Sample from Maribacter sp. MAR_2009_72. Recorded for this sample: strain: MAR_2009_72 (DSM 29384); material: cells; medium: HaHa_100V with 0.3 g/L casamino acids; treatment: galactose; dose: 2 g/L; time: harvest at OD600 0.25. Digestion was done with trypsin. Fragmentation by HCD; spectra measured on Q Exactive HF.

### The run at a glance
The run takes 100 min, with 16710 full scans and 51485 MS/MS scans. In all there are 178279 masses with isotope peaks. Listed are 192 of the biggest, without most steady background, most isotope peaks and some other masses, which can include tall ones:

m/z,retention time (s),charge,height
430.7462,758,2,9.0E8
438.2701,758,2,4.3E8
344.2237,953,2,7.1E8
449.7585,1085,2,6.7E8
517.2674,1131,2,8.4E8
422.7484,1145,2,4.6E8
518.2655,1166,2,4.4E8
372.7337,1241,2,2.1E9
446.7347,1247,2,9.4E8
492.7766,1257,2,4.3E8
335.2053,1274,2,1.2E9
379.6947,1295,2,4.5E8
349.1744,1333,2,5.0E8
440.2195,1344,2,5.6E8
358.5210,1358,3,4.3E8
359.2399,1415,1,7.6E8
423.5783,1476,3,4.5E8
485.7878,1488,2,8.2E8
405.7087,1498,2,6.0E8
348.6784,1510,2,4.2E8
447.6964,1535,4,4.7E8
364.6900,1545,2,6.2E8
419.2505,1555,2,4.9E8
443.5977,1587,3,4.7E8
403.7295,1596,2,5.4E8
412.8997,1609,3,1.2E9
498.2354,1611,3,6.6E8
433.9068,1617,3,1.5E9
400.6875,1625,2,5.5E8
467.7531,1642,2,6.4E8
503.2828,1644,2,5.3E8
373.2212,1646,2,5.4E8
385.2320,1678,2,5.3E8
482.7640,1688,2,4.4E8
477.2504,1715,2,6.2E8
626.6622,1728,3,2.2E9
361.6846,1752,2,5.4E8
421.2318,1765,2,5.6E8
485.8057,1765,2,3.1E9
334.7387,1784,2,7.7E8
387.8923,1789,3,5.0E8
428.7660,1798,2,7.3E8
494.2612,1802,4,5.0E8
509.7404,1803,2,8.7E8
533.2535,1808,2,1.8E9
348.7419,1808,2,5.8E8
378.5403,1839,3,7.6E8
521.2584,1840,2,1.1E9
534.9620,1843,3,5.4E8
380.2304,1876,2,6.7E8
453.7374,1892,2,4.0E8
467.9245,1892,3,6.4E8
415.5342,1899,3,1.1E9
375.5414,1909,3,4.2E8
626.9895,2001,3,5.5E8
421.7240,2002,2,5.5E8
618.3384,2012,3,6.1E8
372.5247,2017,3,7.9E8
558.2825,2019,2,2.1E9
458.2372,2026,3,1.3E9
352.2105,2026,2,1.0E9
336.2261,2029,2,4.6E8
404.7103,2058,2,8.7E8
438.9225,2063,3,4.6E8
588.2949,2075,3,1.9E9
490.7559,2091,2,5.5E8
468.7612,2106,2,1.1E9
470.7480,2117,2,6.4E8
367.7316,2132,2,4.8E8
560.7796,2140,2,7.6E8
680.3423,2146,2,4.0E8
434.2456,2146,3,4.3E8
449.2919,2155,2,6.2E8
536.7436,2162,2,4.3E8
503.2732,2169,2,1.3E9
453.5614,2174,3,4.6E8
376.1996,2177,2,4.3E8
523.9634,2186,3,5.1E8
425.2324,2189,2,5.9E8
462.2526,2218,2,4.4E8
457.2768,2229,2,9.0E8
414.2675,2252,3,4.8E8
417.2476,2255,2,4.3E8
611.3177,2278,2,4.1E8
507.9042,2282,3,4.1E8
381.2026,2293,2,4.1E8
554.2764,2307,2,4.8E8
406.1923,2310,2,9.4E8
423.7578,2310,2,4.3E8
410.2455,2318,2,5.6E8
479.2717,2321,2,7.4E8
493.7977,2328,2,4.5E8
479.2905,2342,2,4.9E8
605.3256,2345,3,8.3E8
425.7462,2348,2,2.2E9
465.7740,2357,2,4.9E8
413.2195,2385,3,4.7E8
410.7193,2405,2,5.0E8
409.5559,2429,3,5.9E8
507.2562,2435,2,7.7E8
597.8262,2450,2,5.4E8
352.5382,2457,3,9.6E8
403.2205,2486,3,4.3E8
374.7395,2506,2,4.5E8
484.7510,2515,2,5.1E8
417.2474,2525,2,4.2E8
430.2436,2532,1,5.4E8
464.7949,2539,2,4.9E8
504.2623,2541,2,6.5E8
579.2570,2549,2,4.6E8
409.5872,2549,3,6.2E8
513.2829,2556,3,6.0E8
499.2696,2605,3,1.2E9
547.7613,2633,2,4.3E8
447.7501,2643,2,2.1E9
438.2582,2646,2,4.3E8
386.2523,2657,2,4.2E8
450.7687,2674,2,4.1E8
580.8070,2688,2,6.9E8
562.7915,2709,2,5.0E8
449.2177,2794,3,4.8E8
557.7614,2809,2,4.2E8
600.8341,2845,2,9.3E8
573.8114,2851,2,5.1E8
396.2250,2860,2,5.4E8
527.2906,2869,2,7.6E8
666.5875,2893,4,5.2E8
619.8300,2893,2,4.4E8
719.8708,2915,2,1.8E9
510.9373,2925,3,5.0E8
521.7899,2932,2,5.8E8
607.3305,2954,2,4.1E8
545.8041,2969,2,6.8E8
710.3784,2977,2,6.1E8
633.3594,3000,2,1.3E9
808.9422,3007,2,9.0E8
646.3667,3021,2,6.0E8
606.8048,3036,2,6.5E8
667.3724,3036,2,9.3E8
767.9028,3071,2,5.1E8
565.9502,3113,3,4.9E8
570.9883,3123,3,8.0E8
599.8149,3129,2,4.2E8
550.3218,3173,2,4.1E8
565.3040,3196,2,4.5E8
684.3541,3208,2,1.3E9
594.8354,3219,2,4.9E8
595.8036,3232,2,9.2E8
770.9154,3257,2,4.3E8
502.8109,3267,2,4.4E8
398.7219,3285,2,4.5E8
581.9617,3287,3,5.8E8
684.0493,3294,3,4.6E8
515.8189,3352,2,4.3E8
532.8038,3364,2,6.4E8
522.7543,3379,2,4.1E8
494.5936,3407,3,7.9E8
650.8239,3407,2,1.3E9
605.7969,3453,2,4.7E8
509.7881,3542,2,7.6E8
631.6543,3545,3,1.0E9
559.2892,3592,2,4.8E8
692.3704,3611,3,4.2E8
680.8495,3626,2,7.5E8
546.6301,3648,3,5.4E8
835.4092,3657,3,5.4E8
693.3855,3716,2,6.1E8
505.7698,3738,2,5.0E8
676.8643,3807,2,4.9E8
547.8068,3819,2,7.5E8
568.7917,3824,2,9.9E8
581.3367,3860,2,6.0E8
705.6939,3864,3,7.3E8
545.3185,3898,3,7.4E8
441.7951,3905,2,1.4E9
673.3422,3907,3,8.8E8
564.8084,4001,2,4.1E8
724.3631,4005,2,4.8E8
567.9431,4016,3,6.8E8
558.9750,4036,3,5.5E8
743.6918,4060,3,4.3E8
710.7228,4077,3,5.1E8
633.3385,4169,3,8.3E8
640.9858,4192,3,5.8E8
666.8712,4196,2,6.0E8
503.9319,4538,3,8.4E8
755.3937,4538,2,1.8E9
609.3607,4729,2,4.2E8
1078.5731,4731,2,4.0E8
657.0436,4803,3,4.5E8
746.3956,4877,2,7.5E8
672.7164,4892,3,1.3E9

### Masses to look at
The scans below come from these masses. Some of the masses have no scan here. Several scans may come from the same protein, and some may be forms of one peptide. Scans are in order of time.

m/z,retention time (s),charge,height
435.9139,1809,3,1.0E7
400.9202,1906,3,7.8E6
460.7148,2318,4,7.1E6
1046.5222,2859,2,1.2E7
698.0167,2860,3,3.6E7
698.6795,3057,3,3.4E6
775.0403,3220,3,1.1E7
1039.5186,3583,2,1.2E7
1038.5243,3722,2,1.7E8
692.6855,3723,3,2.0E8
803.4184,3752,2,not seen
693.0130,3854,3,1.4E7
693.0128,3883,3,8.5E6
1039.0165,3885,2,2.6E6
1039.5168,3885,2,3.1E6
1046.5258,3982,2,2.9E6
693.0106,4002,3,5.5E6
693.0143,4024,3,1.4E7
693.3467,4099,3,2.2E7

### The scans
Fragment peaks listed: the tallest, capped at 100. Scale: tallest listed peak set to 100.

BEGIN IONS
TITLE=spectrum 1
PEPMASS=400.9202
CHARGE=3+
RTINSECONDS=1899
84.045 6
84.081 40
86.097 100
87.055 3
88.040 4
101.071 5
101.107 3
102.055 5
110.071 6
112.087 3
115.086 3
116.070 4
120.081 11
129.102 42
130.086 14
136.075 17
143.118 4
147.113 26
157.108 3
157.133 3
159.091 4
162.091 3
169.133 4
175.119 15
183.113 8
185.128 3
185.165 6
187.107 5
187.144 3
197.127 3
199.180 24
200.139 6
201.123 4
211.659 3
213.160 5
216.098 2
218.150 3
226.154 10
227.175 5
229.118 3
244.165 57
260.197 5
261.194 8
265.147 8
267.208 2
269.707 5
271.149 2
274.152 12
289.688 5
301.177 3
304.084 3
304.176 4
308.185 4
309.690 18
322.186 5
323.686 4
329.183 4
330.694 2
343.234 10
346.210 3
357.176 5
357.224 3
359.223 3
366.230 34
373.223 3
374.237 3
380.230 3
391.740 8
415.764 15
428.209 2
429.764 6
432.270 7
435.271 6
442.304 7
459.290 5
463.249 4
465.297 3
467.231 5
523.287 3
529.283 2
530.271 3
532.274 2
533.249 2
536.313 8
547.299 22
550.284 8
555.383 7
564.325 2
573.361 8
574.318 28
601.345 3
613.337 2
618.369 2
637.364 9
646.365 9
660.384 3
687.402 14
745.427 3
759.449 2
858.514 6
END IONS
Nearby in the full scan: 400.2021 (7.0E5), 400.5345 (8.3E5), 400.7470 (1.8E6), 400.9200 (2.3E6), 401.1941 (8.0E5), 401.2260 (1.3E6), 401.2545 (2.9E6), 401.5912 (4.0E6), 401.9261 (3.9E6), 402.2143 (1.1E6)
Proposed sequence: RFKDVLVVPK
Reliability: firm
Peaks accounted for:
84.081 immonium K-NH3
86.097 immonium L/I
88.040 immonium D
101.107 immonium K
112.087 immonium R-NH3
120.081 immonium F
129.102 y1-H2O
130.086 y1-NH3
147.113 y1
226.154 y2-H2O
244.165 y2
265.147 b4-H2O++
274.152 b4++
304.176 b2
323.686 b5++
343.234 y3
380.230 b6++
429.764 b7++
432.270 b3
442.304 y4
529.283 b4-H2O
530.271 b4-NH3
547.299 b4
555.383 y5
618.369 a5
646.365 b5
759.449 b6
858.514 b7

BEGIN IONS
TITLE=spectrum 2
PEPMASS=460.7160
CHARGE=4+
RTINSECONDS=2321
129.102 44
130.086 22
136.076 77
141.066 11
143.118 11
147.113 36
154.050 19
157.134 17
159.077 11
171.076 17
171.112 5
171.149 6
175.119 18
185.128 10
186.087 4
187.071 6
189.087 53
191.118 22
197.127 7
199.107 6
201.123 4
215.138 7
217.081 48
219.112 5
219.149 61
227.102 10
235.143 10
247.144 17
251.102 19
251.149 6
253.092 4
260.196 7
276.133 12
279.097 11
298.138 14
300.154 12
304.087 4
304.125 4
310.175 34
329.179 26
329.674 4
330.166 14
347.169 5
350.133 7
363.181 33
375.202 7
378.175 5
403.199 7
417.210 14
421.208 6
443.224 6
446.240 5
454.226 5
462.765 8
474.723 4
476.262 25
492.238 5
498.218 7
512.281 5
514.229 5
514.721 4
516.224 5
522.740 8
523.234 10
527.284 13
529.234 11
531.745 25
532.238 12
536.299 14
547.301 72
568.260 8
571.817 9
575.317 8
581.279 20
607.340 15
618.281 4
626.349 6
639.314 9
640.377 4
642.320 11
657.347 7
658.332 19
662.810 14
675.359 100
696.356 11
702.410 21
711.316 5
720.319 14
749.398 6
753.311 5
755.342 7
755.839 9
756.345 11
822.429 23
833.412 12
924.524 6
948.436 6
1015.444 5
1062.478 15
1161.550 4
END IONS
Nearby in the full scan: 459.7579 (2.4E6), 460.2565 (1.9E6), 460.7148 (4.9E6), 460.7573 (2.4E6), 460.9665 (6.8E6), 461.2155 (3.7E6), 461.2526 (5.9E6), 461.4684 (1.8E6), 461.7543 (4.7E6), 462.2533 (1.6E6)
Proposed sequence: SEIADYVNDHKEEYK
Reliability: firm
Peaks accounted for:
129.102 y1-H2O
130.086 y1-NH3
136.076 immonium Y
147.113 y1
189.087 a2
217.081 b2
300.154 IAD internal
310.175 y2
330.166 b3
350.133 ADY internal
417.210 y6++
421.208 y3-H2O
474.723 y7++
498.218 b5-H2O
516.224 b5
522.740 y8-H2O++
523.234 y8-NH3++
531.745 y8++
568.260 y4
581.279 y9++
662.810 y10++
696.356 y5
711.316 y11-H2O++
720.319 y11++
755.839 y12++
756.345 y12++ iso1
833.412 y6
948.436 y7
1062.478 y8
1161.550 y9

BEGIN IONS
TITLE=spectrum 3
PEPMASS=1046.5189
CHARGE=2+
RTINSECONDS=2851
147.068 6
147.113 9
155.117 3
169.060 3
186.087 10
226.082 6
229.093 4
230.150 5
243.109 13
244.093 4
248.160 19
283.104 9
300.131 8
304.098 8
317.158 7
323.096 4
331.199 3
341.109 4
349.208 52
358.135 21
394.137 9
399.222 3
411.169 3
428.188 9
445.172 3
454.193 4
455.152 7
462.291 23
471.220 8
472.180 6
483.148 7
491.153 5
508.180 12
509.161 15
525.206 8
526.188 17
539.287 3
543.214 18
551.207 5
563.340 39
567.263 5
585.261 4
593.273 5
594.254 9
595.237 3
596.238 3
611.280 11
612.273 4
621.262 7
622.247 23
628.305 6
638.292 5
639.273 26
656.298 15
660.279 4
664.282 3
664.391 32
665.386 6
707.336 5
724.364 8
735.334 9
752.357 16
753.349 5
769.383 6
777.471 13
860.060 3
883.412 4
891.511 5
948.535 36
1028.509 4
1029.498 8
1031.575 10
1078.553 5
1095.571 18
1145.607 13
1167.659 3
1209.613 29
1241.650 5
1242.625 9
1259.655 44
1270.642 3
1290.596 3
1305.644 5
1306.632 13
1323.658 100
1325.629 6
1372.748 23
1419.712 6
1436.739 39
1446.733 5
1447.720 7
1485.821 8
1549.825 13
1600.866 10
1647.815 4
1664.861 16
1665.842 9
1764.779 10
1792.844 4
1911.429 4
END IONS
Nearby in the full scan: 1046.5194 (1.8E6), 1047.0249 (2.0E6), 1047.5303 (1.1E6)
Proposed sequence: ANNQDLINNM[Oxidation]GNLTTLTTK
Reliability: firm
Peaks accounted for:
147.113 y1
169.060 b2-NH3
186.087 b2
229.093 NN internal
230.150 y2-H2O
243.109 NQ internal
244.093 QD internal
248.160 y2
283.104 b3-NH3
300.131 b3
331.199 y3-H2O
349.208 y3
358.135 NQD internal
428.188 b4
462.291 y4
471.220 NQDL internal
472.180 NNQD internal
525.206 b5-H2O
526.188 b5-NH3
539.287 y10-H2O++
543.214 b5
563.340 y5
628.305 a6
638.292 b6-H2O
639.273 b6-NH3
656.298 b6
664.391 y6
752.357 b7-NH3
769.383 b7
777.471 y7
891.511 y8
948.535 y9
1031.575 y10-CH4SO
1078.553 y10-NH3
1095.571 y10
1145.607 y11-CH4SO
1209.613 y11
1259.655 y12-CH4SO
1305.644 y12-H2O
1306.632 y12-NH3
1323.658 y12
1372.748 y13-CH4SO
1419.712 y13-NH3
1436.739 y13
1485.821 y14-CH4SO
1549.825 y14
1647.815 y15-NH3
1664.861 y15

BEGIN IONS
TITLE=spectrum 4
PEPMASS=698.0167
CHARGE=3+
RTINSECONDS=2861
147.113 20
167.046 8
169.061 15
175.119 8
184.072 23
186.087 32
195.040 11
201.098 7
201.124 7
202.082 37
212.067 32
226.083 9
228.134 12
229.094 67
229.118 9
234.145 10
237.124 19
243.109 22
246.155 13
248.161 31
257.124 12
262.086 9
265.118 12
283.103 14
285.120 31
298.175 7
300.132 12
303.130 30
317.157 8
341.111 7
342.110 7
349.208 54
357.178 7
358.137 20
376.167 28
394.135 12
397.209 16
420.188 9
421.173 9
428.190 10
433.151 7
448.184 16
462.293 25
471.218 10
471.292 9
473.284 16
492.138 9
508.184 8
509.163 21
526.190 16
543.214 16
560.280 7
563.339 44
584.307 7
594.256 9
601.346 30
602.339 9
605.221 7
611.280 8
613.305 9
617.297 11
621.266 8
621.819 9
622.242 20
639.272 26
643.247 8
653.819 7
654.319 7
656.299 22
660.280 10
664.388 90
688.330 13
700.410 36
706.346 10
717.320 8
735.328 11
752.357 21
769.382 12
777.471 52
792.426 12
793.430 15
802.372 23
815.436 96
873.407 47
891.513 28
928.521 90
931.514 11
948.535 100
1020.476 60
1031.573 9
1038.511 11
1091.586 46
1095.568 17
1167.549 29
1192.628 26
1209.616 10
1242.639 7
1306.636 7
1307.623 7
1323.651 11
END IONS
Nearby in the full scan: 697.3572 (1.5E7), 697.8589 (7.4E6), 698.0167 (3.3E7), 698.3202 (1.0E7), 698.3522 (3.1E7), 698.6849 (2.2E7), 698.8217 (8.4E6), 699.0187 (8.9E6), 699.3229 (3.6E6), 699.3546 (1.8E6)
The same neutral mass as scan 3, at another charge and at about the same time. Shared peaks include scan 3's y5, y6, y7, y8, y9, y10, y11 and y12.
Proposed sequence: ANNQDLINNM[Oxidation]GNLTTLTTK
Reliability: firm
Peaks accounted for:
147.113 y1
169.061 b2-NH3
186.087 b2
248.161 y2
283.103 b3-NH3
300.132 b3
349.208 y3
357.178 QDL internal
358.137 NQD internal
428.190 b4
433.151 NNM[Oxidation]G internal
462.293 y4
471.218 NQDL internal
526.190 b5-NH3
543.214 b5
563.339 y5
639.272 b6-NH3
653.819 y12-NH3++
654.319 y12-NH3++ iso1
656.299 b6
664.388 y6
752.357 b7-NH3
769.382 b7
777.471 y7
891.513 y8
931.514 y9-NH3
948.535 y9
1031.573 y10-CH4SO
1095.568 y10
1209.616 y11
1306.636 y12-NH3
1323.651 y12
Likely interfering peptide: SNTYLDVQNIAR [z=2] - y1 175.119, b2 202.082, y2 246.155, b3 303.130, y4 473.284, y5 601.346, y6 700.410, y7 815.436, y8 928.521, y9 1091.586, y10 1192.628

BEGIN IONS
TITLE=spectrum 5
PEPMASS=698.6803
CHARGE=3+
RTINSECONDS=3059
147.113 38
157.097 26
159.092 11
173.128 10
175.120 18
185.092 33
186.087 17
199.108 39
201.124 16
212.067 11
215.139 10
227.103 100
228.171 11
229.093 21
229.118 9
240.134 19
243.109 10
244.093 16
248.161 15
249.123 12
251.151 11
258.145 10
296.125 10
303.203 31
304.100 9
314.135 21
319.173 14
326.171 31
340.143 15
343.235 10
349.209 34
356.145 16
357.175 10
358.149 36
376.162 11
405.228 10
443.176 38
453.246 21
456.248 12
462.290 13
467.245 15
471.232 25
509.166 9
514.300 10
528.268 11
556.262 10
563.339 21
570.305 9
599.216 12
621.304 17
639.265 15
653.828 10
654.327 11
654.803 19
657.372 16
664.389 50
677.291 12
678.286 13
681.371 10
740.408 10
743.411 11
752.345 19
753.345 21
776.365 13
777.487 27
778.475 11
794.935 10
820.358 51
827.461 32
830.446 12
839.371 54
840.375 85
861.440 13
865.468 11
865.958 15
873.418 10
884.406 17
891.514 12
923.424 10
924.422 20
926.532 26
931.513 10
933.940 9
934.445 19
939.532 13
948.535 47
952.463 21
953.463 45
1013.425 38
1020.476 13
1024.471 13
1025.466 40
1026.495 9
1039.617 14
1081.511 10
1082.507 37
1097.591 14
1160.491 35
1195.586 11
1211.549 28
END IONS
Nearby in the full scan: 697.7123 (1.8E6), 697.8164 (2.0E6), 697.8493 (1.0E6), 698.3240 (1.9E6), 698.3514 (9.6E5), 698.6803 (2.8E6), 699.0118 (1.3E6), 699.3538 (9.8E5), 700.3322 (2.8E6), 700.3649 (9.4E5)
Proposed sequence: ANN[Deamidated]QDLINNM[Oxidation]GNLTTLTTK as its M+1 isotope
Reliability: tentative
Could also be: ANNQDLIN[Deamidated]NM[Oxidation]GNLTTLTTK as its M+1 isotope (speculative); ANNQ[Deamidated]DLINNM[Oxidation]GNLTTLTTK as its M+1 isotope (speculative); AN[Deamidated]NQDLINNM[Oxidation]GNLTTLTTK as its M+1 isotope (speculative)
Peaks accounted for (top candidate):
147.113 y1
186.087 b2
248.161 y2
349.209 y3
462.290 y4
563.339 y5
639.265 b6-H2O
664.389 y6
753.345 b7-NH3
884.406 b8
891.514 y8
931.513 y9-NH3
948.535 y9

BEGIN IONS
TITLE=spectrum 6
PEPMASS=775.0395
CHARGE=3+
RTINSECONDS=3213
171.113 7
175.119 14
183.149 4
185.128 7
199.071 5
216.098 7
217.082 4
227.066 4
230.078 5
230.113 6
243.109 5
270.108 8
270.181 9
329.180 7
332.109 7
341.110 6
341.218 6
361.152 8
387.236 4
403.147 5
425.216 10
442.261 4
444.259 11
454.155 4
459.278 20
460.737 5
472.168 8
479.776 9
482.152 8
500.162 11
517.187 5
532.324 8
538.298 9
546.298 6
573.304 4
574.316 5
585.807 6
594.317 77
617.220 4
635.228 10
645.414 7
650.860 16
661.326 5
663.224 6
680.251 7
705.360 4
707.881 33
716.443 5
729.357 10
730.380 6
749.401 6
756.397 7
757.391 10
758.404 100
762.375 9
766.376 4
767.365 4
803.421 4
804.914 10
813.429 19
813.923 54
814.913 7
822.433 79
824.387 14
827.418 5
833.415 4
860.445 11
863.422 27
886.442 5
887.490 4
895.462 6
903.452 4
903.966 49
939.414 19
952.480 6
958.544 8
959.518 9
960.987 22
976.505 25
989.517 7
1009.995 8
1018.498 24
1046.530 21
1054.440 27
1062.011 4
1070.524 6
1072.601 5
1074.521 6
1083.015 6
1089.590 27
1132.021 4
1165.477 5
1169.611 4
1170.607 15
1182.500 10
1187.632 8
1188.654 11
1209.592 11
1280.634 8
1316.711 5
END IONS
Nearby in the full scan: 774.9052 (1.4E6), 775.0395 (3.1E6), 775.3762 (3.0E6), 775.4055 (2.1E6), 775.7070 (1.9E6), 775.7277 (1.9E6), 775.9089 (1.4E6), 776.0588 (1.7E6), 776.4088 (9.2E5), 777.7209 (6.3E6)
Proposed sequence: ASEDNYQTNIPGIFAAGDQRR
Reliability: firm
Peaks accounted for:
171.113 GI internal
175.119 y1
199.071 SE-H2O internal
216.098 TN internal
217.082 SE internal
230.078 DN internal
230.113 QT internal
270.108 b3-H2O
329.180 TNI internal
332.109 SED internal
403.147 b4
459.278 y3
460.737 y8++
500.162 b5-NH3
517.187 b5
585.807 y11-NH3++
594.317 y11++
650.860 y12++
663.224 b6-NH3
680.251 b6
707.881 y13++
749.401 y14-H2O++
758.404 y14++
813.429 y15-H2O++
813.923 y15-NH3++
822.433 y15++
903.966 y16++
952.480 y17-NH3++
960.987 y17++
1009.995 y18-NH3++
1018.498 y18++
1083.015 y19++
1169.611 y11-H2O
1170.607 y11-NH3
1187.632 y11

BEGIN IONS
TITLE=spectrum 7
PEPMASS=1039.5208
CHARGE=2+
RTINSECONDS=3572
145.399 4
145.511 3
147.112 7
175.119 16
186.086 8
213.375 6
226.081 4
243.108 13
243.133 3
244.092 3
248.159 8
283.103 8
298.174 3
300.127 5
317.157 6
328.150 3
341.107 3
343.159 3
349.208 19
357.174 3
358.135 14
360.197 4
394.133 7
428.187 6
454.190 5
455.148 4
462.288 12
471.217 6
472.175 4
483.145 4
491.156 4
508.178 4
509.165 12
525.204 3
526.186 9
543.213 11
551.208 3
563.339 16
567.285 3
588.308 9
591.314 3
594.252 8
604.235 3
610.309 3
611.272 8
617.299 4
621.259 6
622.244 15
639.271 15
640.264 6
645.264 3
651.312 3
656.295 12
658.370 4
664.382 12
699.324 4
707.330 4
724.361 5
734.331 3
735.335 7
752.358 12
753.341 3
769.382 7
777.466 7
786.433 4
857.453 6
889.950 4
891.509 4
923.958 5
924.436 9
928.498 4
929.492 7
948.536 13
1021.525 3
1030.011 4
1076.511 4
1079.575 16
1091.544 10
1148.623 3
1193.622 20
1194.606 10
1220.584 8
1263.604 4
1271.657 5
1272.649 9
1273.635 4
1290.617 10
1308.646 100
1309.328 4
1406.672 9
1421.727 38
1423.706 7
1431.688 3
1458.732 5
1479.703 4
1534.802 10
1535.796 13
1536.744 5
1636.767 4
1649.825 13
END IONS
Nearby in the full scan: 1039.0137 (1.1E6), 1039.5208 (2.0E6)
Proposed sequence: ANNQDLIN[Deamidated]NMGNLTTLTTK as its M+1 isotope
Reliability: fair
Could also be: ANNQDLINN[Deamidated]MGNLTTLTTK as its M+1 isotope (speculative)
Peaks accounted for (top candidate):
147.112 y1
186.086 b2
243.108 NQ internal
244.092 QD internal
248.159 y2
283.103 b3-NH3
300.127 b3
343.159 IN[Deamidated]N internal
349.208 y3
357.174 QDL internal
358.135 NQD internal
428.187 b4
462.288 y4
471.217 NQDL internal
472.175 NNQD internal
525.204 b5-H2O
526.186 b5-NH3
543.213 b5
563.339 y5
588.308 y11-H2O++
639.271 b6-NH3
656.295 b6
664.382 y6
752.358 b7-NH3
769.382 b7
777.466 y7
891.509 y8
948.536 y9
1030.011 prec-H2O++
1079.575 y10
1193.622 y11
1290.617 y12-H2O
1308.646 y12
1421.727 y13
1534.802 y14
1535.796 y14 iso1
1649.825 y15

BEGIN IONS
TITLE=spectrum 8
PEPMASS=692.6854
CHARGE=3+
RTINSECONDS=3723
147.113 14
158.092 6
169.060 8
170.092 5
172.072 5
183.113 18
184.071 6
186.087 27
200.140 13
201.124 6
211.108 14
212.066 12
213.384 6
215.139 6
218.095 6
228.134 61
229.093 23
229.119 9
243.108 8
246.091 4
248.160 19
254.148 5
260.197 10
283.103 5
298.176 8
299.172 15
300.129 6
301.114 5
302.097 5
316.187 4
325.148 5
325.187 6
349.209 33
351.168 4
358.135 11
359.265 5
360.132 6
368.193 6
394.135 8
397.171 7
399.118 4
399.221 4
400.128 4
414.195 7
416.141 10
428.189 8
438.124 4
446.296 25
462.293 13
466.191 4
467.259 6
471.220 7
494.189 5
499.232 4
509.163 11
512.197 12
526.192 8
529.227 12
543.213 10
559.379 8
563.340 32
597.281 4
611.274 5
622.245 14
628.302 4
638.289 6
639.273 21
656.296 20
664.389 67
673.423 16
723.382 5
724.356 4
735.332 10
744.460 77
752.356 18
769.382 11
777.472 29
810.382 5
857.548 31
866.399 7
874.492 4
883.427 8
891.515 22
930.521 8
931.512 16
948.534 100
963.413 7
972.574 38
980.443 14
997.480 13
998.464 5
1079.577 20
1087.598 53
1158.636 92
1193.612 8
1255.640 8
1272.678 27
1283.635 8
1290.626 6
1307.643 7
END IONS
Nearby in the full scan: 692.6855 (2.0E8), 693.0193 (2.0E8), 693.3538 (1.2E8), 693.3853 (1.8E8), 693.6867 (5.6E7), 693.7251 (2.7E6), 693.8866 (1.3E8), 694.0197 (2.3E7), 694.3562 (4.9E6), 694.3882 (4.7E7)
Against scan 3, the neutral mass is about 15.99 Da lighter. Shared peaks include that scan's y2, y3, y4, y5, y6, y7, y8 and y9. Shifted by that mass: scan 3's y10 to 1079.577, y11 to 1193.612.
Proposed sequence: ANNQDLINNMGNLTTLTTK
Reliability: firm
Peaks accounted for:
147.113 y1
158.092 a2
169.060 b2-NH3
172.072 GN internal
186.087 b2
201.124 DL-CO internal
215.139 LT internal
218.095 NM-CO internal
229.093 NN internal
229.119 DL internal
243.108 NQ internal
246.091 NM internal
248.160 y2
283.103 b3-NH3
298.176 LTT-H2O internal
300.129 b3
316.187 LTT internal
349.209 y3
358.135 NQD internal
360.132 NNM internal
428.189 b4
462.293 y4
471.220 NQDL internal
526.192 b5-NH3
543.213 b5
563.340 y5
628.302 a6
638.289 b6-H2O
639.273 b6-NH3
656.296 b6
664.389 y6
752.356 b7-NH3
769.382 b7
777.472 y7
866.399 b8-NH3
874.492 y8-NH3
883.427 b8
891.515 y8
930.521 y9-H2O
931.512 y9-NH3
948.534 y9
980.443 b9-NH3
997.480 b9
1079.577 y10
1193.612 y11
1290.626 y12-NH3
Likely interfering peptide: INADDIANISVLK [z=2] - b2 228.134, y2 260.197, b3 299.172, y3 359.265, b4 414.195, y4 446.296, b5 529.227, y5 559.379, y6 673.423, y7 744.460, y8 857.548, y9 972.574, y10 1087.598, y11 1158.636, y12 1272.678

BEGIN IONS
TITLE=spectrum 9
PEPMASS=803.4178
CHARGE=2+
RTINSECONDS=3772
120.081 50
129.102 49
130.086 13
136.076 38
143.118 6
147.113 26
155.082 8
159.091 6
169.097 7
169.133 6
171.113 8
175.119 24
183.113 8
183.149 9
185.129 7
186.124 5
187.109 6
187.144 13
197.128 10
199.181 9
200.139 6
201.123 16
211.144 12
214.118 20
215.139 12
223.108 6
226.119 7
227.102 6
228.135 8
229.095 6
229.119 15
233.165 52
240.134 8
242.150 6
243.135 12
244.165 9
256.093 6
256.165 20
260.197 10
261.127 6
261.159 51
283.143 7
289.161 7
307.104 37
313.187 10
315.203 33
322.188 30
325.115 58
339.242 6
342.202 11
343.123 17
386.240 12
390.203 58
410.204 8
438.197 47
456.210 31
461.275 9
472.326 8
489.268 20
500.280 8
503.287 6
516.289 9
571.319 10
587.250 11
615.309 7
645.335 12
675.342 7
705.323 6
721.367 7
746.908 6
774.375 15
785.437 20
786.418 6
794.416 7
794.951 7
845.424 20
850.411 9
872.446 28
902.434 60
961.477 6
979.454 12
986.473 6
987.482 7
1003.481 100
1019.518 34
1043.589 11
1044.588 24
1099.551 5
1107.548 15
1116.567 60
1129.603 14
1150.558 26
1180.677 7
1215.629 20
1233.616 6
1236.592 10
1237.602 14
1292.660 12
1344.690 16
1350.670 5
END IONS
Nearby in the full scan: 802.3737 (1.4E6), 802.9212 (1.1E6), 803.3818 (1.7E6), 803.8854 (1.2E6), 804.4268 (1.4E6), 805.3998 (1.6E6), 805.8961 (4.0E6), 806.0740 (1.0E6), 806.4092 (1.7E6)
Proposed sequence: FLEVITGAEENINR as its M+1 isotope
Reliability: firm
Peaks accounted for:
120.081 immonium F
175.119 y1
233.165 a2
261.159 b2
289.161 y2
342.202 LEV internal
390.203 b3
461.275 a4
489.268 b4
516.289 y4
645.335 y5
774.375 y6
902.434 y8
1003.481 y9
1099.551 y10-NH3
1116.567 y10
1215.629 y11
1344.690 y12

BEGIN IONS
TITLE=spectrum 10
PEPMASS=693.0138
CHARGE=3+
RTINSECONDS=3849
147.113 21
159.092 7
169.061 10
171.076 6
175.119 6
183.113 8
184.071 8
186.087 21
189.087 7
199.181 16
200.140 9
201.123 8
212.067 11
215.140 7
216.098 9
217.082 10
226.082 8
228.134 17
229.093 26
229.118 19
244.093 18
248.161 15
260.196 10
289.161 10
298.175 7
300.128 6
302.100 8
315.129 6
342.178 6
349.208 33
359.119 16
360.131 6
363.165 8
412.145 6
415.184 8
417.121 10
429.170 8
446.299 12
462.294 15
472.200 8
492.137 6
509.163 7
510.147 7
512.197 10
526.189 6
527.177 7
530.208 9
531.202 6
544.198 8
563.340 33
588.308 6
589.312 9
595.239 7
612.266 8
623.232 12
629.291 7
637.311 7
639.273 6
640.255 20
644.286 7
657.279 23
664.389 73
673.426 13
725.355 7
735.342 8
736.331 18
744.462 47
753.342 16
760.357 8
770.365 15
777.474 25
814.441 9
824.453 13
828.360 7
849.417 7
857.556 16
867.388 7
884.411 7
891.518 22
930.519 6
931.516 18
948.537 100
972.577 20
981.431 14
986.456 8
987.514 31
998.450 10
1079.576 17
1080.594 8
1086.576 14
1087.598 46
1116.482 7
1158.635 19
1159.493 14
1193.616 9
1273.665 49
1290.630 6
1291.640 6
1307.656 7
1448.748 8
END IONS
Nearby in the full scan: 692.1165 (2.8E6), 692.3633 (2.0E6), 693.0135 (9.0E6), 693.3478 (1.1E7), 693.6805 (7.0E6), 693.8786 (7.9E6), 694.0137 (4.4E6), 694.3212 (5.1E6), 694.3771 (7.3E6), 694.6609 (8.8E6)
Relative to scan 8, this peptide measures about 0.99 Da heavier. Shared peaks include that scan's y4, y5, y6, y7, y8, y9, y10 and y11. Moved by the same mass: that scan's b4 to 429.170, b5 to 544.198, b6 to 657.279, b7 to 770.365, b8 to 884.411.
Proposed sequence: ANNQ[Deamidated]DLINNMGNLTTLTTK
Reliability: fair
Could also be: ANN[Deamidated]QDLINNMGNLTTLTTK (speculative)
Peaks accounted for (top candidate):
147.113 y1
169.061 b2-NH3
186.087 b2
200.140 IN-CO internal
201.123 DL-CO internal
215.140 LT internal
216.098 NQ[Deamidated]-CO internal
228.134 IN internal
229.093 NN internal
229.118 DL internal
244.093 NQ[Deamidated] internal
248.161 y2
300.128 b3
342.178 INN internal
349.208 y3
359.119 NQ[Deamidated]D internal
360.131 NNM internal
412.145 b4-NH3
429.170 b4
462.294 y4
472.200 NQ[Deamidated]DL internal
526.189 b5-H2O
527.177 b5-NH3
544.198 b5
563.340 y5
588.308 y11-H2O++
629.291 a6
639.273 b6-H2O
640.255 b6-NH3
657.279 b6
664.389 y6
753.342 b7-NH3
770.365 b7
777.474 y7
867.388 b8-NH3
884.411 b8
891.518 y8
930.519 y9-H2O
931.516 y9-NH3
948.537 y9
981.431 b9-NH3
998.450 b9
1079.576 y10
1193.616 y11
1290.630 y12-NH3
1291.640 y12-NH3 iso1
1307.656 y12

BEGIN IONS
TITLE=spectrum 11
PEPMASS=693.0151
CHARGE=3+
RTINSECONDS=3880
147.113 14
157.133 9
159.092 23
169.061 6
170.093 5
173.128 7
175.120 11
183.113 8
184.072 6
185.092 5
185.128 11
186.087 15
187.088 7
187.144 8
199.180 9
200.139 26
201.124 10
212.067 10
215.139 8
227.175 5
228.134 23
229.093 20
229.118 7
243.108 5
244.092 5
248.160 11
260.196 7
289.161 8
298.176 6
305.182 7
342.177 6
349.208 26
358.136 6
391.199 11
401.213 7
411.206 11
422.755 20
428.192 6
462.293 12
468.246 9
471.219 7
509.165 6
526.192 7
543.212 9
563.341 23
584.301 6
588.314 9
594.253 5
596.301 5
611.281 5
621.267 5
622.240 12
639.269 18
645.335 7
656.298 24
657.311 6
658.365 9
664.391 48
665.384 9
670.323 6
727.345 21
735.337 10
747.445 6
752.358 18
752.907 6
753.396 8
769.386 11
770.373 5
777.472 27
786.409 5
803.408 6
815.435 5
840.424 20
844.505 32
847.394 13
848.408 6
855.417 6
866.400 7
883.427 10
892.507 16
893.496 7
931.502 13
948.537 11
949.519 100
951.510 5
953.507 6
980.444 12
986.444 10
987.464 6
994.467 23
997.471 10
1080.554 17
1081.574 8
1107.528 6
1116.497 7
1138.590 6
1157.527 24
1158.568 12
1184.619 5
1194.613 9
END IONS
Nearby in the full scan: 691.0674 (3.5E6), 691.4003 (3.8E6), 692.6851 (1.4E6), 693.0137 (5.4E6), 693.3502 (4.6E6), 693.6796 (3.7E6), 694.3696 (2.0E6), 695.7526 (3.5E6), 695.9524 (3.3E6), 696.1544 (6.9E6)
Compared with scan 8, this peptide measures about 0.99 Da heavier. The peaks in common include scan 8's b9, y1, y2, y3, y4, y5, y6 and y7. Moved by the same mass: that scan's y8 to 892.507, y9 to 949.519, y10 to 1080.554, y11 to 1194.613.
Proposed sequence: ANNQDLINNMGN[Deamidated]LTTLTTK
Reliability: firm
Peaks accounted for:
147.113 y1
169.061 b2-NH3
186.087 b2
248.160 y2
342.177 INN internal
349.208 y3
358.136 NQD internal
428.192 b4
462.293 y4
471.219 NQDL internal
526.192 b5-NH3
543.212 b5
563.341 y5
639.269 b6-NH3
656.298 b6
664.391 y6
752.358 b7-NH3
769.386 b7
777.472 y7
866.400 b8-NH3
883.427 b8
892.507 y8
931.502 y9-H2O
949.519 y9
980.444 b9-NH3
997.471 b9
1080.554 y10
1194.613 y11

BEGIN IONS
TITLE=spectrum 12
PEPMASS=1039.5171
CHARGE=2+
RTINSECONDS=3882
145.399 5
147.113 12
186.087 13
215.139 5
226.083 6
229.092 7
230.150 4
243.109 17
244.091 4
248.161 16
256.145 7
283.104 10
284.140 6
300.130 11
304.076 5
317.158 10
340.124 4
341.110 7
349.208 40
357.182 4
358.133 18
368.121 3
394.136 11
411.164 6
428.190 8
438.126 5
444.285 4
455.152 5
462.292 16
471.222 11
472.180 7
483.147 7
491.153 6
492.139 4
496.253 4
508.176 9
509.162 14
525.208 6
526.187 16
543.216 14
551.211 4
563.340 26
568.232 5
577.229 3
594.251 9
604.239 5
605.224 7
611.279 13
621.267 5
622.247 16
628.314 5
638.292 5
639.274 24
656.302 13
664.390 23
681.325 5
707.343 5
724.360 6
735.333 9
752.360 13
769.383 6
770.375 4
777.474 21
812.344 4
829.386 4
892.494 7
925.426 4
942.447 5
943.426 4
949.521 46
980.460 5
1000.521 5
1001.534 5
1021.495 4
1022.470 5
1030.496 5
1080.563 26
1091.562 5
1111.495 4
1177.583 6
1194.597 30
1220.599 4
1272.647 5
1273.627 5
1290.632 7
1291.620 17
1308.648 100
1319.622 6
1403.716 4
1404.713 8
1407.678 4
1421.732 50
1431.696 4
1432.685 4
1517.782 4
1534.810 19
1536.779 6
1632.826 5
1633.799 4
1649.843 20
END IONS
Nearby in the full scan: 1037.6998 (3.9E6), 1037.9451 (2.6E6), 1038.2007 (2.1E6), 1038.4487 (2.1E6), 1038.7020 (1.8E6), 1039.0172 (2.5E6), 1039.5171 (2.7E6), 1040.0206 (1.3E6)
Proposed sequence: ANNQDLINNMGN[Deamidated]LTTLTTK as its M+1 isotope
Reliability: good
Peaks accounted for:
147.113 y1
186.087 b2
215.139 LT internal
229.092 NN internal
230.150 y2-H2O
243.109 NQ internal
244.091 QD internal
248.161 y2
283.104 b3-NH3
300.130 b3
349.208 y3
358.133 NQD internal
411.164 b4-NH3
428.190 b4
444.285 y4-H2O
462.292 y4
471.222 NQDL internal
472.180 NNQD internal
525.208 b5-H2O
526.187 b5-NH3
543.216 b5
563.340 y5
638.292 b6-H2O
639.274 b6-NH3
656.302 b6
664.390 y6
752.360 b7-NH3
769.383 b7
777.474 y7
892.494 y8
949.521 y9
1030.496 prec-NH3++
1080.563 y10
1111.495 b10-NH3
1177.583 y11-NH3
1194.597 y11
1290.632 y12-H2O
1291.620 y12-NH3
1308.648 y12
1403.716 y13-H2O
1404.713 y13-NH3
1421.732 y13
1517.782 y14-NH3
1534.810 y14
1632.826 y15-NH3
1649.843 y15

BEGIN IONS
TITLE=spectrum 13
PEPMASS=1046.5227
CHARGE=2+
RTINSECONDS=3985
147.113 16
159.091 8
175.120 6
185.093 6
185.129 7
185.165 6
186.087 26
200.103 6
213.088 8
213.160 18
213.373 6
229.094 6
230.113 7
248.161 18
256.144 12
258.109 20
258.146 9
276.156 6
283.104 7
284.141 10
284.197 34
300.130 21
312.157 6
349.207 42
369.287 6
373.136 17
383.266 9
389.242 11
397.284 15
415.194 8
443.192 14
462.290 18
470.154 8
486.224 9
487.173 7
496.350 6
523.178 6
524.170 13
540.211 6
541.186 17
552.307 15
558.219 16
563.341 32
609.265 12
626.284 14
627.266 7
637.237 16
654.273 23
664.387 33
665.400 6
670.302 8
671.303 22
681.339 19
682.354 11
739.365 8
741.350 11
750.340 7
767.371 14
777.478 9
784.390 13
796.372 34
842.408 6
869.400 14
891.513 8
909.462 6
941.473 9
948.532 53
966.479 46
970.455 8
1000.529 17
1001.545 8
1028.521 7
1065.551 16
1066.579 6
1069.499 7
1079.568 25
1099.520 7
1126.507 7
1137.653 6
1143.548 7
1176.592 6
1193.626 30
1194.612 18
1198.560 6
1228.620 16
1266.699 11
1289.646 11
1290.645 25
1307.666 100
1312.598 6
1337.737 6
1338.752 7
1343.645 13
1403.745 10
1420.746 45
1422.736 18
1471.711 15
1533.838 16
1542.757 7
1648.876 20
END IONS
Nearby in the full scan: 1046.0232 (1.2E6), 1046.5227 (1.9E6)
The same neutral mass as scan 4, at another charge, but 19 min later. Recurring here: scan 4's y2, y3, y4, y5, y6, y7, y8 and y9.
Proposed sequence: ANNQDLINNM[Oxidation]GNLTTLTTK
Reliability: firm
Peaks accounted for:
147.113 y1
186.087 b2
248.161 y2
283.104 b3-NH3
300.130 b3
349.207 y3
462.290 y4
563.341 y5
664.387 y6
777.478 y7
891.513 y8
948.532 y9

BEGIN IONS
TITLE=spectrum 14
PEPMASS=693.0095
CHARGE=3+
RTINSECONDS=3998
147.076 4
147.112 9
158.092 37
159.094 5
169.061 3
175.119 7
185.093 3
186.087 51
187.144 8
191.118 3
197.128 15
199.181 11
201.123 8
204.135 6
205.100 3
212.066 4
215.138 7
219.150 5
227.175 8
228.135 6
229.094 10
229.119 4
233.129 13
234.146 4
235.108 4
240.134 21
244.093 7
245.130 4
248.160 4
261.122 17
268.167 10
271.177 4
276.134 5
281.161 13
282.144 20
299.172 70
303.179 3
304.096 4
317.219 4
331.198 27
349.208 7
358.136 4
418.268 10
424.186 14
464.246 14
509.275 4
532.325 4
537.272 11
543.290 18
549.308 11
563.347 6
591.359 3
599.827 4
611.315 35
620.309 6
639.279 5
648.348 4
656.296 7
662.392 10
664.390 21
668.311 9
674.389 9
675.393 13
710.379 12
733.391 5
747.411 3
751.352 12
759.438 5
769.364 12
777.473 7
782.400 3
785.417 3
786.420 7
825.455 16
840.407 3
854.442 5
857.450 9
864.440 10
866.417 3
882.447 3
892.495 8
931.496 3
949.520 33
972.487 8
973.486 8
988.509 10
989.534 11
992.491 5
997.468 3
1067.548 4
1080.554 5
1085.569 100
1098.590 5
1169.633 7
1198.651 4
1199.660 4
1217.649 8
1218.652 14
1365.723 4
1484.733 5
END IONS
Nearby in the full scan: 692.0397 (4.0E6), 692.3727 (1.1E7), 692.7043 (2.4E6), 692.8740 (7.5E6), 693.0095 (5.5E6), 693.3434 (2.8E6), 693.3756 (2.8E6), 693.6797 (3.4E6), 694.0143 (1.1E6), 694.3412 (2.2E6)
Same precursor as scan 11, but 2 min later. The peaks in common include scan 11's y2, y3, y5, y6, y7, y8, y9 and y10.
Proposed sequence: ANNQDLINNMGN[Deamidated]LTTLTTK
Reliability: firm
Peaks accounted for:
147.112 y1
158.092 a2
159.094 a2 iso1
169.061 b2-NH3
186.087 b2
248.160 y2
304.096 MGN[Deamidated] internal
331.198 y3-H2O
349.208 y3
358.136 NQD internal
563.347 y5
639.279 b6-NH3
656.296 b6
664.390 y6
777.473 y7
892.495 y8
931.496 y9-H2O
949.520 y9
997.468 b9
1080.554 y10

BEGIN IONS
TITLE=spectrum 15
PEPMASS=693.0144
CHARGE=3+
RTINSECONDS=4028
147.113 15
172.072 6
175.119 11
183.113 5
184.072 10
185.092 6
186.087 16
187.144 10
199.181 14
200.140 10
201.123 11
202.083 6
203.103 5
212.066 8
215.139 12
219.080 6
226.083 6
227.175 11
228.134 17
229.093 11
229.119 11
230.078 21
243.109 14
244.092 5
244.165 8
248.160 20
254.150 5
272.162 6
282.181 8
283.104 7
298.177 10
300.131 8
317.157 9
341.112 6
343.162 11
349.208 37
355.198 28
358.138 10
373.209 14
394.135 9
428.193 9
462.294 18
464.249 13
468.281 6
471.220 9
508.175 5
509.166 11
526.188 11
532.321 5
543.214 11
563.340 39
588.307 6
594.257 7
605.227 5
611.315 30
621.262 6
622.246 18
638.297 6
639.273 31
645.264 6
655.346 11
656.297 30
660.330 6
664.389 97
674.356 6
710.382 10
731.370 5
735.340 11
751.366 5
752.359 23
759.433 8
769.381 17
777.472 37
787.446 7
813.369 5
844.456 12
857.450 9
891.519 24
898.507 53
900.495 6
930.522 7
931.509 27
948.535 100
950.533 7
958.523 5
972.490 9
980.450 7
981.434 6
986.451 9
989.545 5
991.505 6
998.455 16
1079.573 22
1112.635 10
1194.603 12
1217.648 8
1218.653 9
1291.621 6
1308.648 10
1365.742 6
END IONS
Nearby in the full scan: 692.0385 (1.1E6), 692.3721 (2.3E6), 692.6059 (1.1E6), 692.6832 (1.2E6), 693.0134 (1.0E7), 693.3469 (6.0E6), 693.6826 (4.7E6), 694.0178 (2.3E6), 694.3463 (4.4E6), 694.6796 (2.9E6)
The same precursor as scan 11, but 2 min later. A modification may sit on another residue here, which would move the fragments between the two sites. Recurring here: that scan's y1, y2, y3, y4, y5, y6, y7 and y11.
Proposed sequence: ANNQDLINN[Deamidated]MGNLTTLTTK
Reliability: good
Peaks accounted for:
147.113 y1
172.072 GN internal
185.092 TT-H2O internal
186.087 b2
187.144 LT-CO internal
199.181 LI-CO internal
200.140 IN-CO internal
201.123 DL-CO internal
202.083 NN[Deamidated]-CO internal
203.103 TT internal
215.139 LT internal
227.175 LI internal
228.134 IN internal
229.093 NN internal
229.119 DL internal
230.078 NN[Deamidated] internal
243.109 NQ internal
244.092 QD internal
248.160 y2
283.104 b3-NH3
300.131 b3
343.162 INN[Deamidated] internal
349.208 y3
358.138 NQD internal
428.193 b4
462.294 y4
471.220 NQDL internal
526.188 b5-NH3
543.214 b5
563.340 y5
639.273 b6-NH3
656.297 b6
664.389 y6
751.366 b7-H2O
752.359 b7-NH3
769.381 b7
777.472 y7
891.519 y8
930.522 y9-H2O
931.509 y9-NH3
948.535 y9
980.450 b9-H2O
981.434 b9-NH3
998.455 b9
1079.573 y10
1194.603 y11
1291.621 y12-NH3
1308.648 y12

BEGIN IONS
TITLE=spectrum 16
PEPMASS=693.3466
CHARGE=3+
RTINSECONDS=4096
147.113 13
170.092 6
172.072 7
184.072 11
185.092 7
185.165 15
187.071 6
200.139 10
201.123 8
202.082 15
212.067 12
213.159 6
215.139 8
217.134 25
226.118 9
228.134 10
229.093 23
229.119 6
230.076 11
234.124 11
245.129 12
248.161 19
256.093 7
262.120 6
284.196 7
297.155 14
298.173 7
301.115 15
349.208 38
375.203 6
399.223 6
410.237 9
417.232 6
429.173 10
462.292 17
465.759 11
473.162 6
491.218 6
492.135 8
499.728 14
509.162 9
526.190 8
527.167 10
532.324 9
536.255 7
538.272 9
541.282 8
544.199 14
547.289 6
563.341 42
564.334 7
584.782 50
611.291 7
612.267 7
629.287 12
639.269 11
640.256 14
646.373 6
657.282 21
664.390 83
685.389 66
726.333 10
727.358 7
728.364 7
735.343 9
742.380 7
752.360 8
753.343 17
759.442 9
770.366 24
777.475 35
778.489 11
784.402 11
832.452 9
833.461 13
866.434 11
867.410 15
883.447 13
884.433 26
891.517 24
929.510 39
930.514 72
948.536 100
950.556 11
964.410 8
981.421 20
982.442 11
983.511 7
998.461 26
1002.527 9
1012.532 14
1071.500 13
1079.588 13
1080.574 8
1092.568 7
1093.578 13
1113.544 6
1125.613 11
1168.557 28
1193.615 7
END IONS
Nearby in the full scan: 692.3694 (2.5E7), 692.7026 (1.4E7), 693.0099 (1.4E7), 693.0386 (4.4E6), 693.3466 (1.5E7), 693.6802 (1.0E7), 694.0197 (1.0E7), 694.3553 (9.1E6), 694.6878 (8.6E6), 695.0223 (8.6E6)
Proposed sequence: AN[Deamidated]NQDLINNMGNLTTLTTK as its M+1 isotope
Reliability: good
Could also be: ANN[Deamidated]QDLINNMGNLTTLTTK as its M+1 isotope (speculative)
Peaks accounted for (top candidate):
147.113 y1
172.072 GN internal
187.071 b2
200.139 IN-CO internal
201.123 DL-CO internal
202.082 N[Deamidated]N-CO internal
215.139 LT internal
228.134 IN internal
229.093 NN internal
229.119 DL internal
230.076 N[Deamidated]N internal
248.161 y2
301.115 b3
349.208 y3
417.232 TTLT internal
429.173 b4
462.292 y4
473.162 N[Deamidated]NQD internal
526.190 b5-H2O
527.167 b5-NH3
544.199 b5
563.341 y5
629.287 a6
639.269 b6-H2O
640.256 b6-NH3
646.373 y6-H2O
657.282 b6
664.390 y6
752.360 b7-H2O
753.343 b7-NH3
770.366 b7
777.475 y7
891.517 y8
948.536 y9
981.421 b9-NH3
998.461 b9
1079.588 y10
1193.615 y11

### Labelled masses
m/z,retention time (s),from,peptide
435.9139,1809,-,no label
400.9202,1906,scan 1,RFKDVLVVPK
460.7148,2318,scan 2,SEIADYVNDHKEEYK
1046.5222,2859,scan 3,ANNQDLINNM[Oxidation]GNLTTLTTK
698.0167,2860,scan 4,ANNQDLINNM[Oxidation]GNLTTLTTK
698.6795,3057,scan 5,ANN[Deamidated]QDLINNM[Oxidation]GNLTTLTTK as its M+1 isotope (uncertain)
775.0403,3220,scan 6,ASEDNYQTNIPGIFAAGDQRR
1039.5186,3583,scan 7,ANNQDLIN[Deamidated]NMGNLTTLTTK as its M+1 isotope (uncertain)
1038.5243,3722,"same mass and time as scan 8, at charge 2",ANNQDLINNMGNLTTLTTK
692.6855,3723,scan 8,ANNQDLINNMGNLTTLTTK
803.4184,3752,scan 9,FLEVITGAEENINR as its M+1 isotope
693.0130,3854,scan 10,ANNQ[Deamidated]DLINNMGNLTTLTTK (site uncertain)
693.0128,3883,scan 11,ANNQDLINNMGN[Deamidated]LTTLTTK
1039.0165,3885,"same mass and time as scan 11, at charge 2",ANNQDLINNMGN[Deamidated]LTTLTTK
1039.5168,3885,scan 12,ANNQDLINNMGN[Deamidated]LTTLTTK as its M+1 isotope
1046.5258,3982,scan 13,ANNQDLINNM[Oxidation]GNLTTLTTK
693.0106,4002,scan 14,ANNQDLINNMGN[Deamidated]LTTLTTK
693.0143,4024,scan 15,ANNQDLINN[Deamidated]MGNLTTLTTK
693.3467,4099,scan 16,AN[Deamidated]NQDLINNMGNLTTLTTK as its M+1 isotope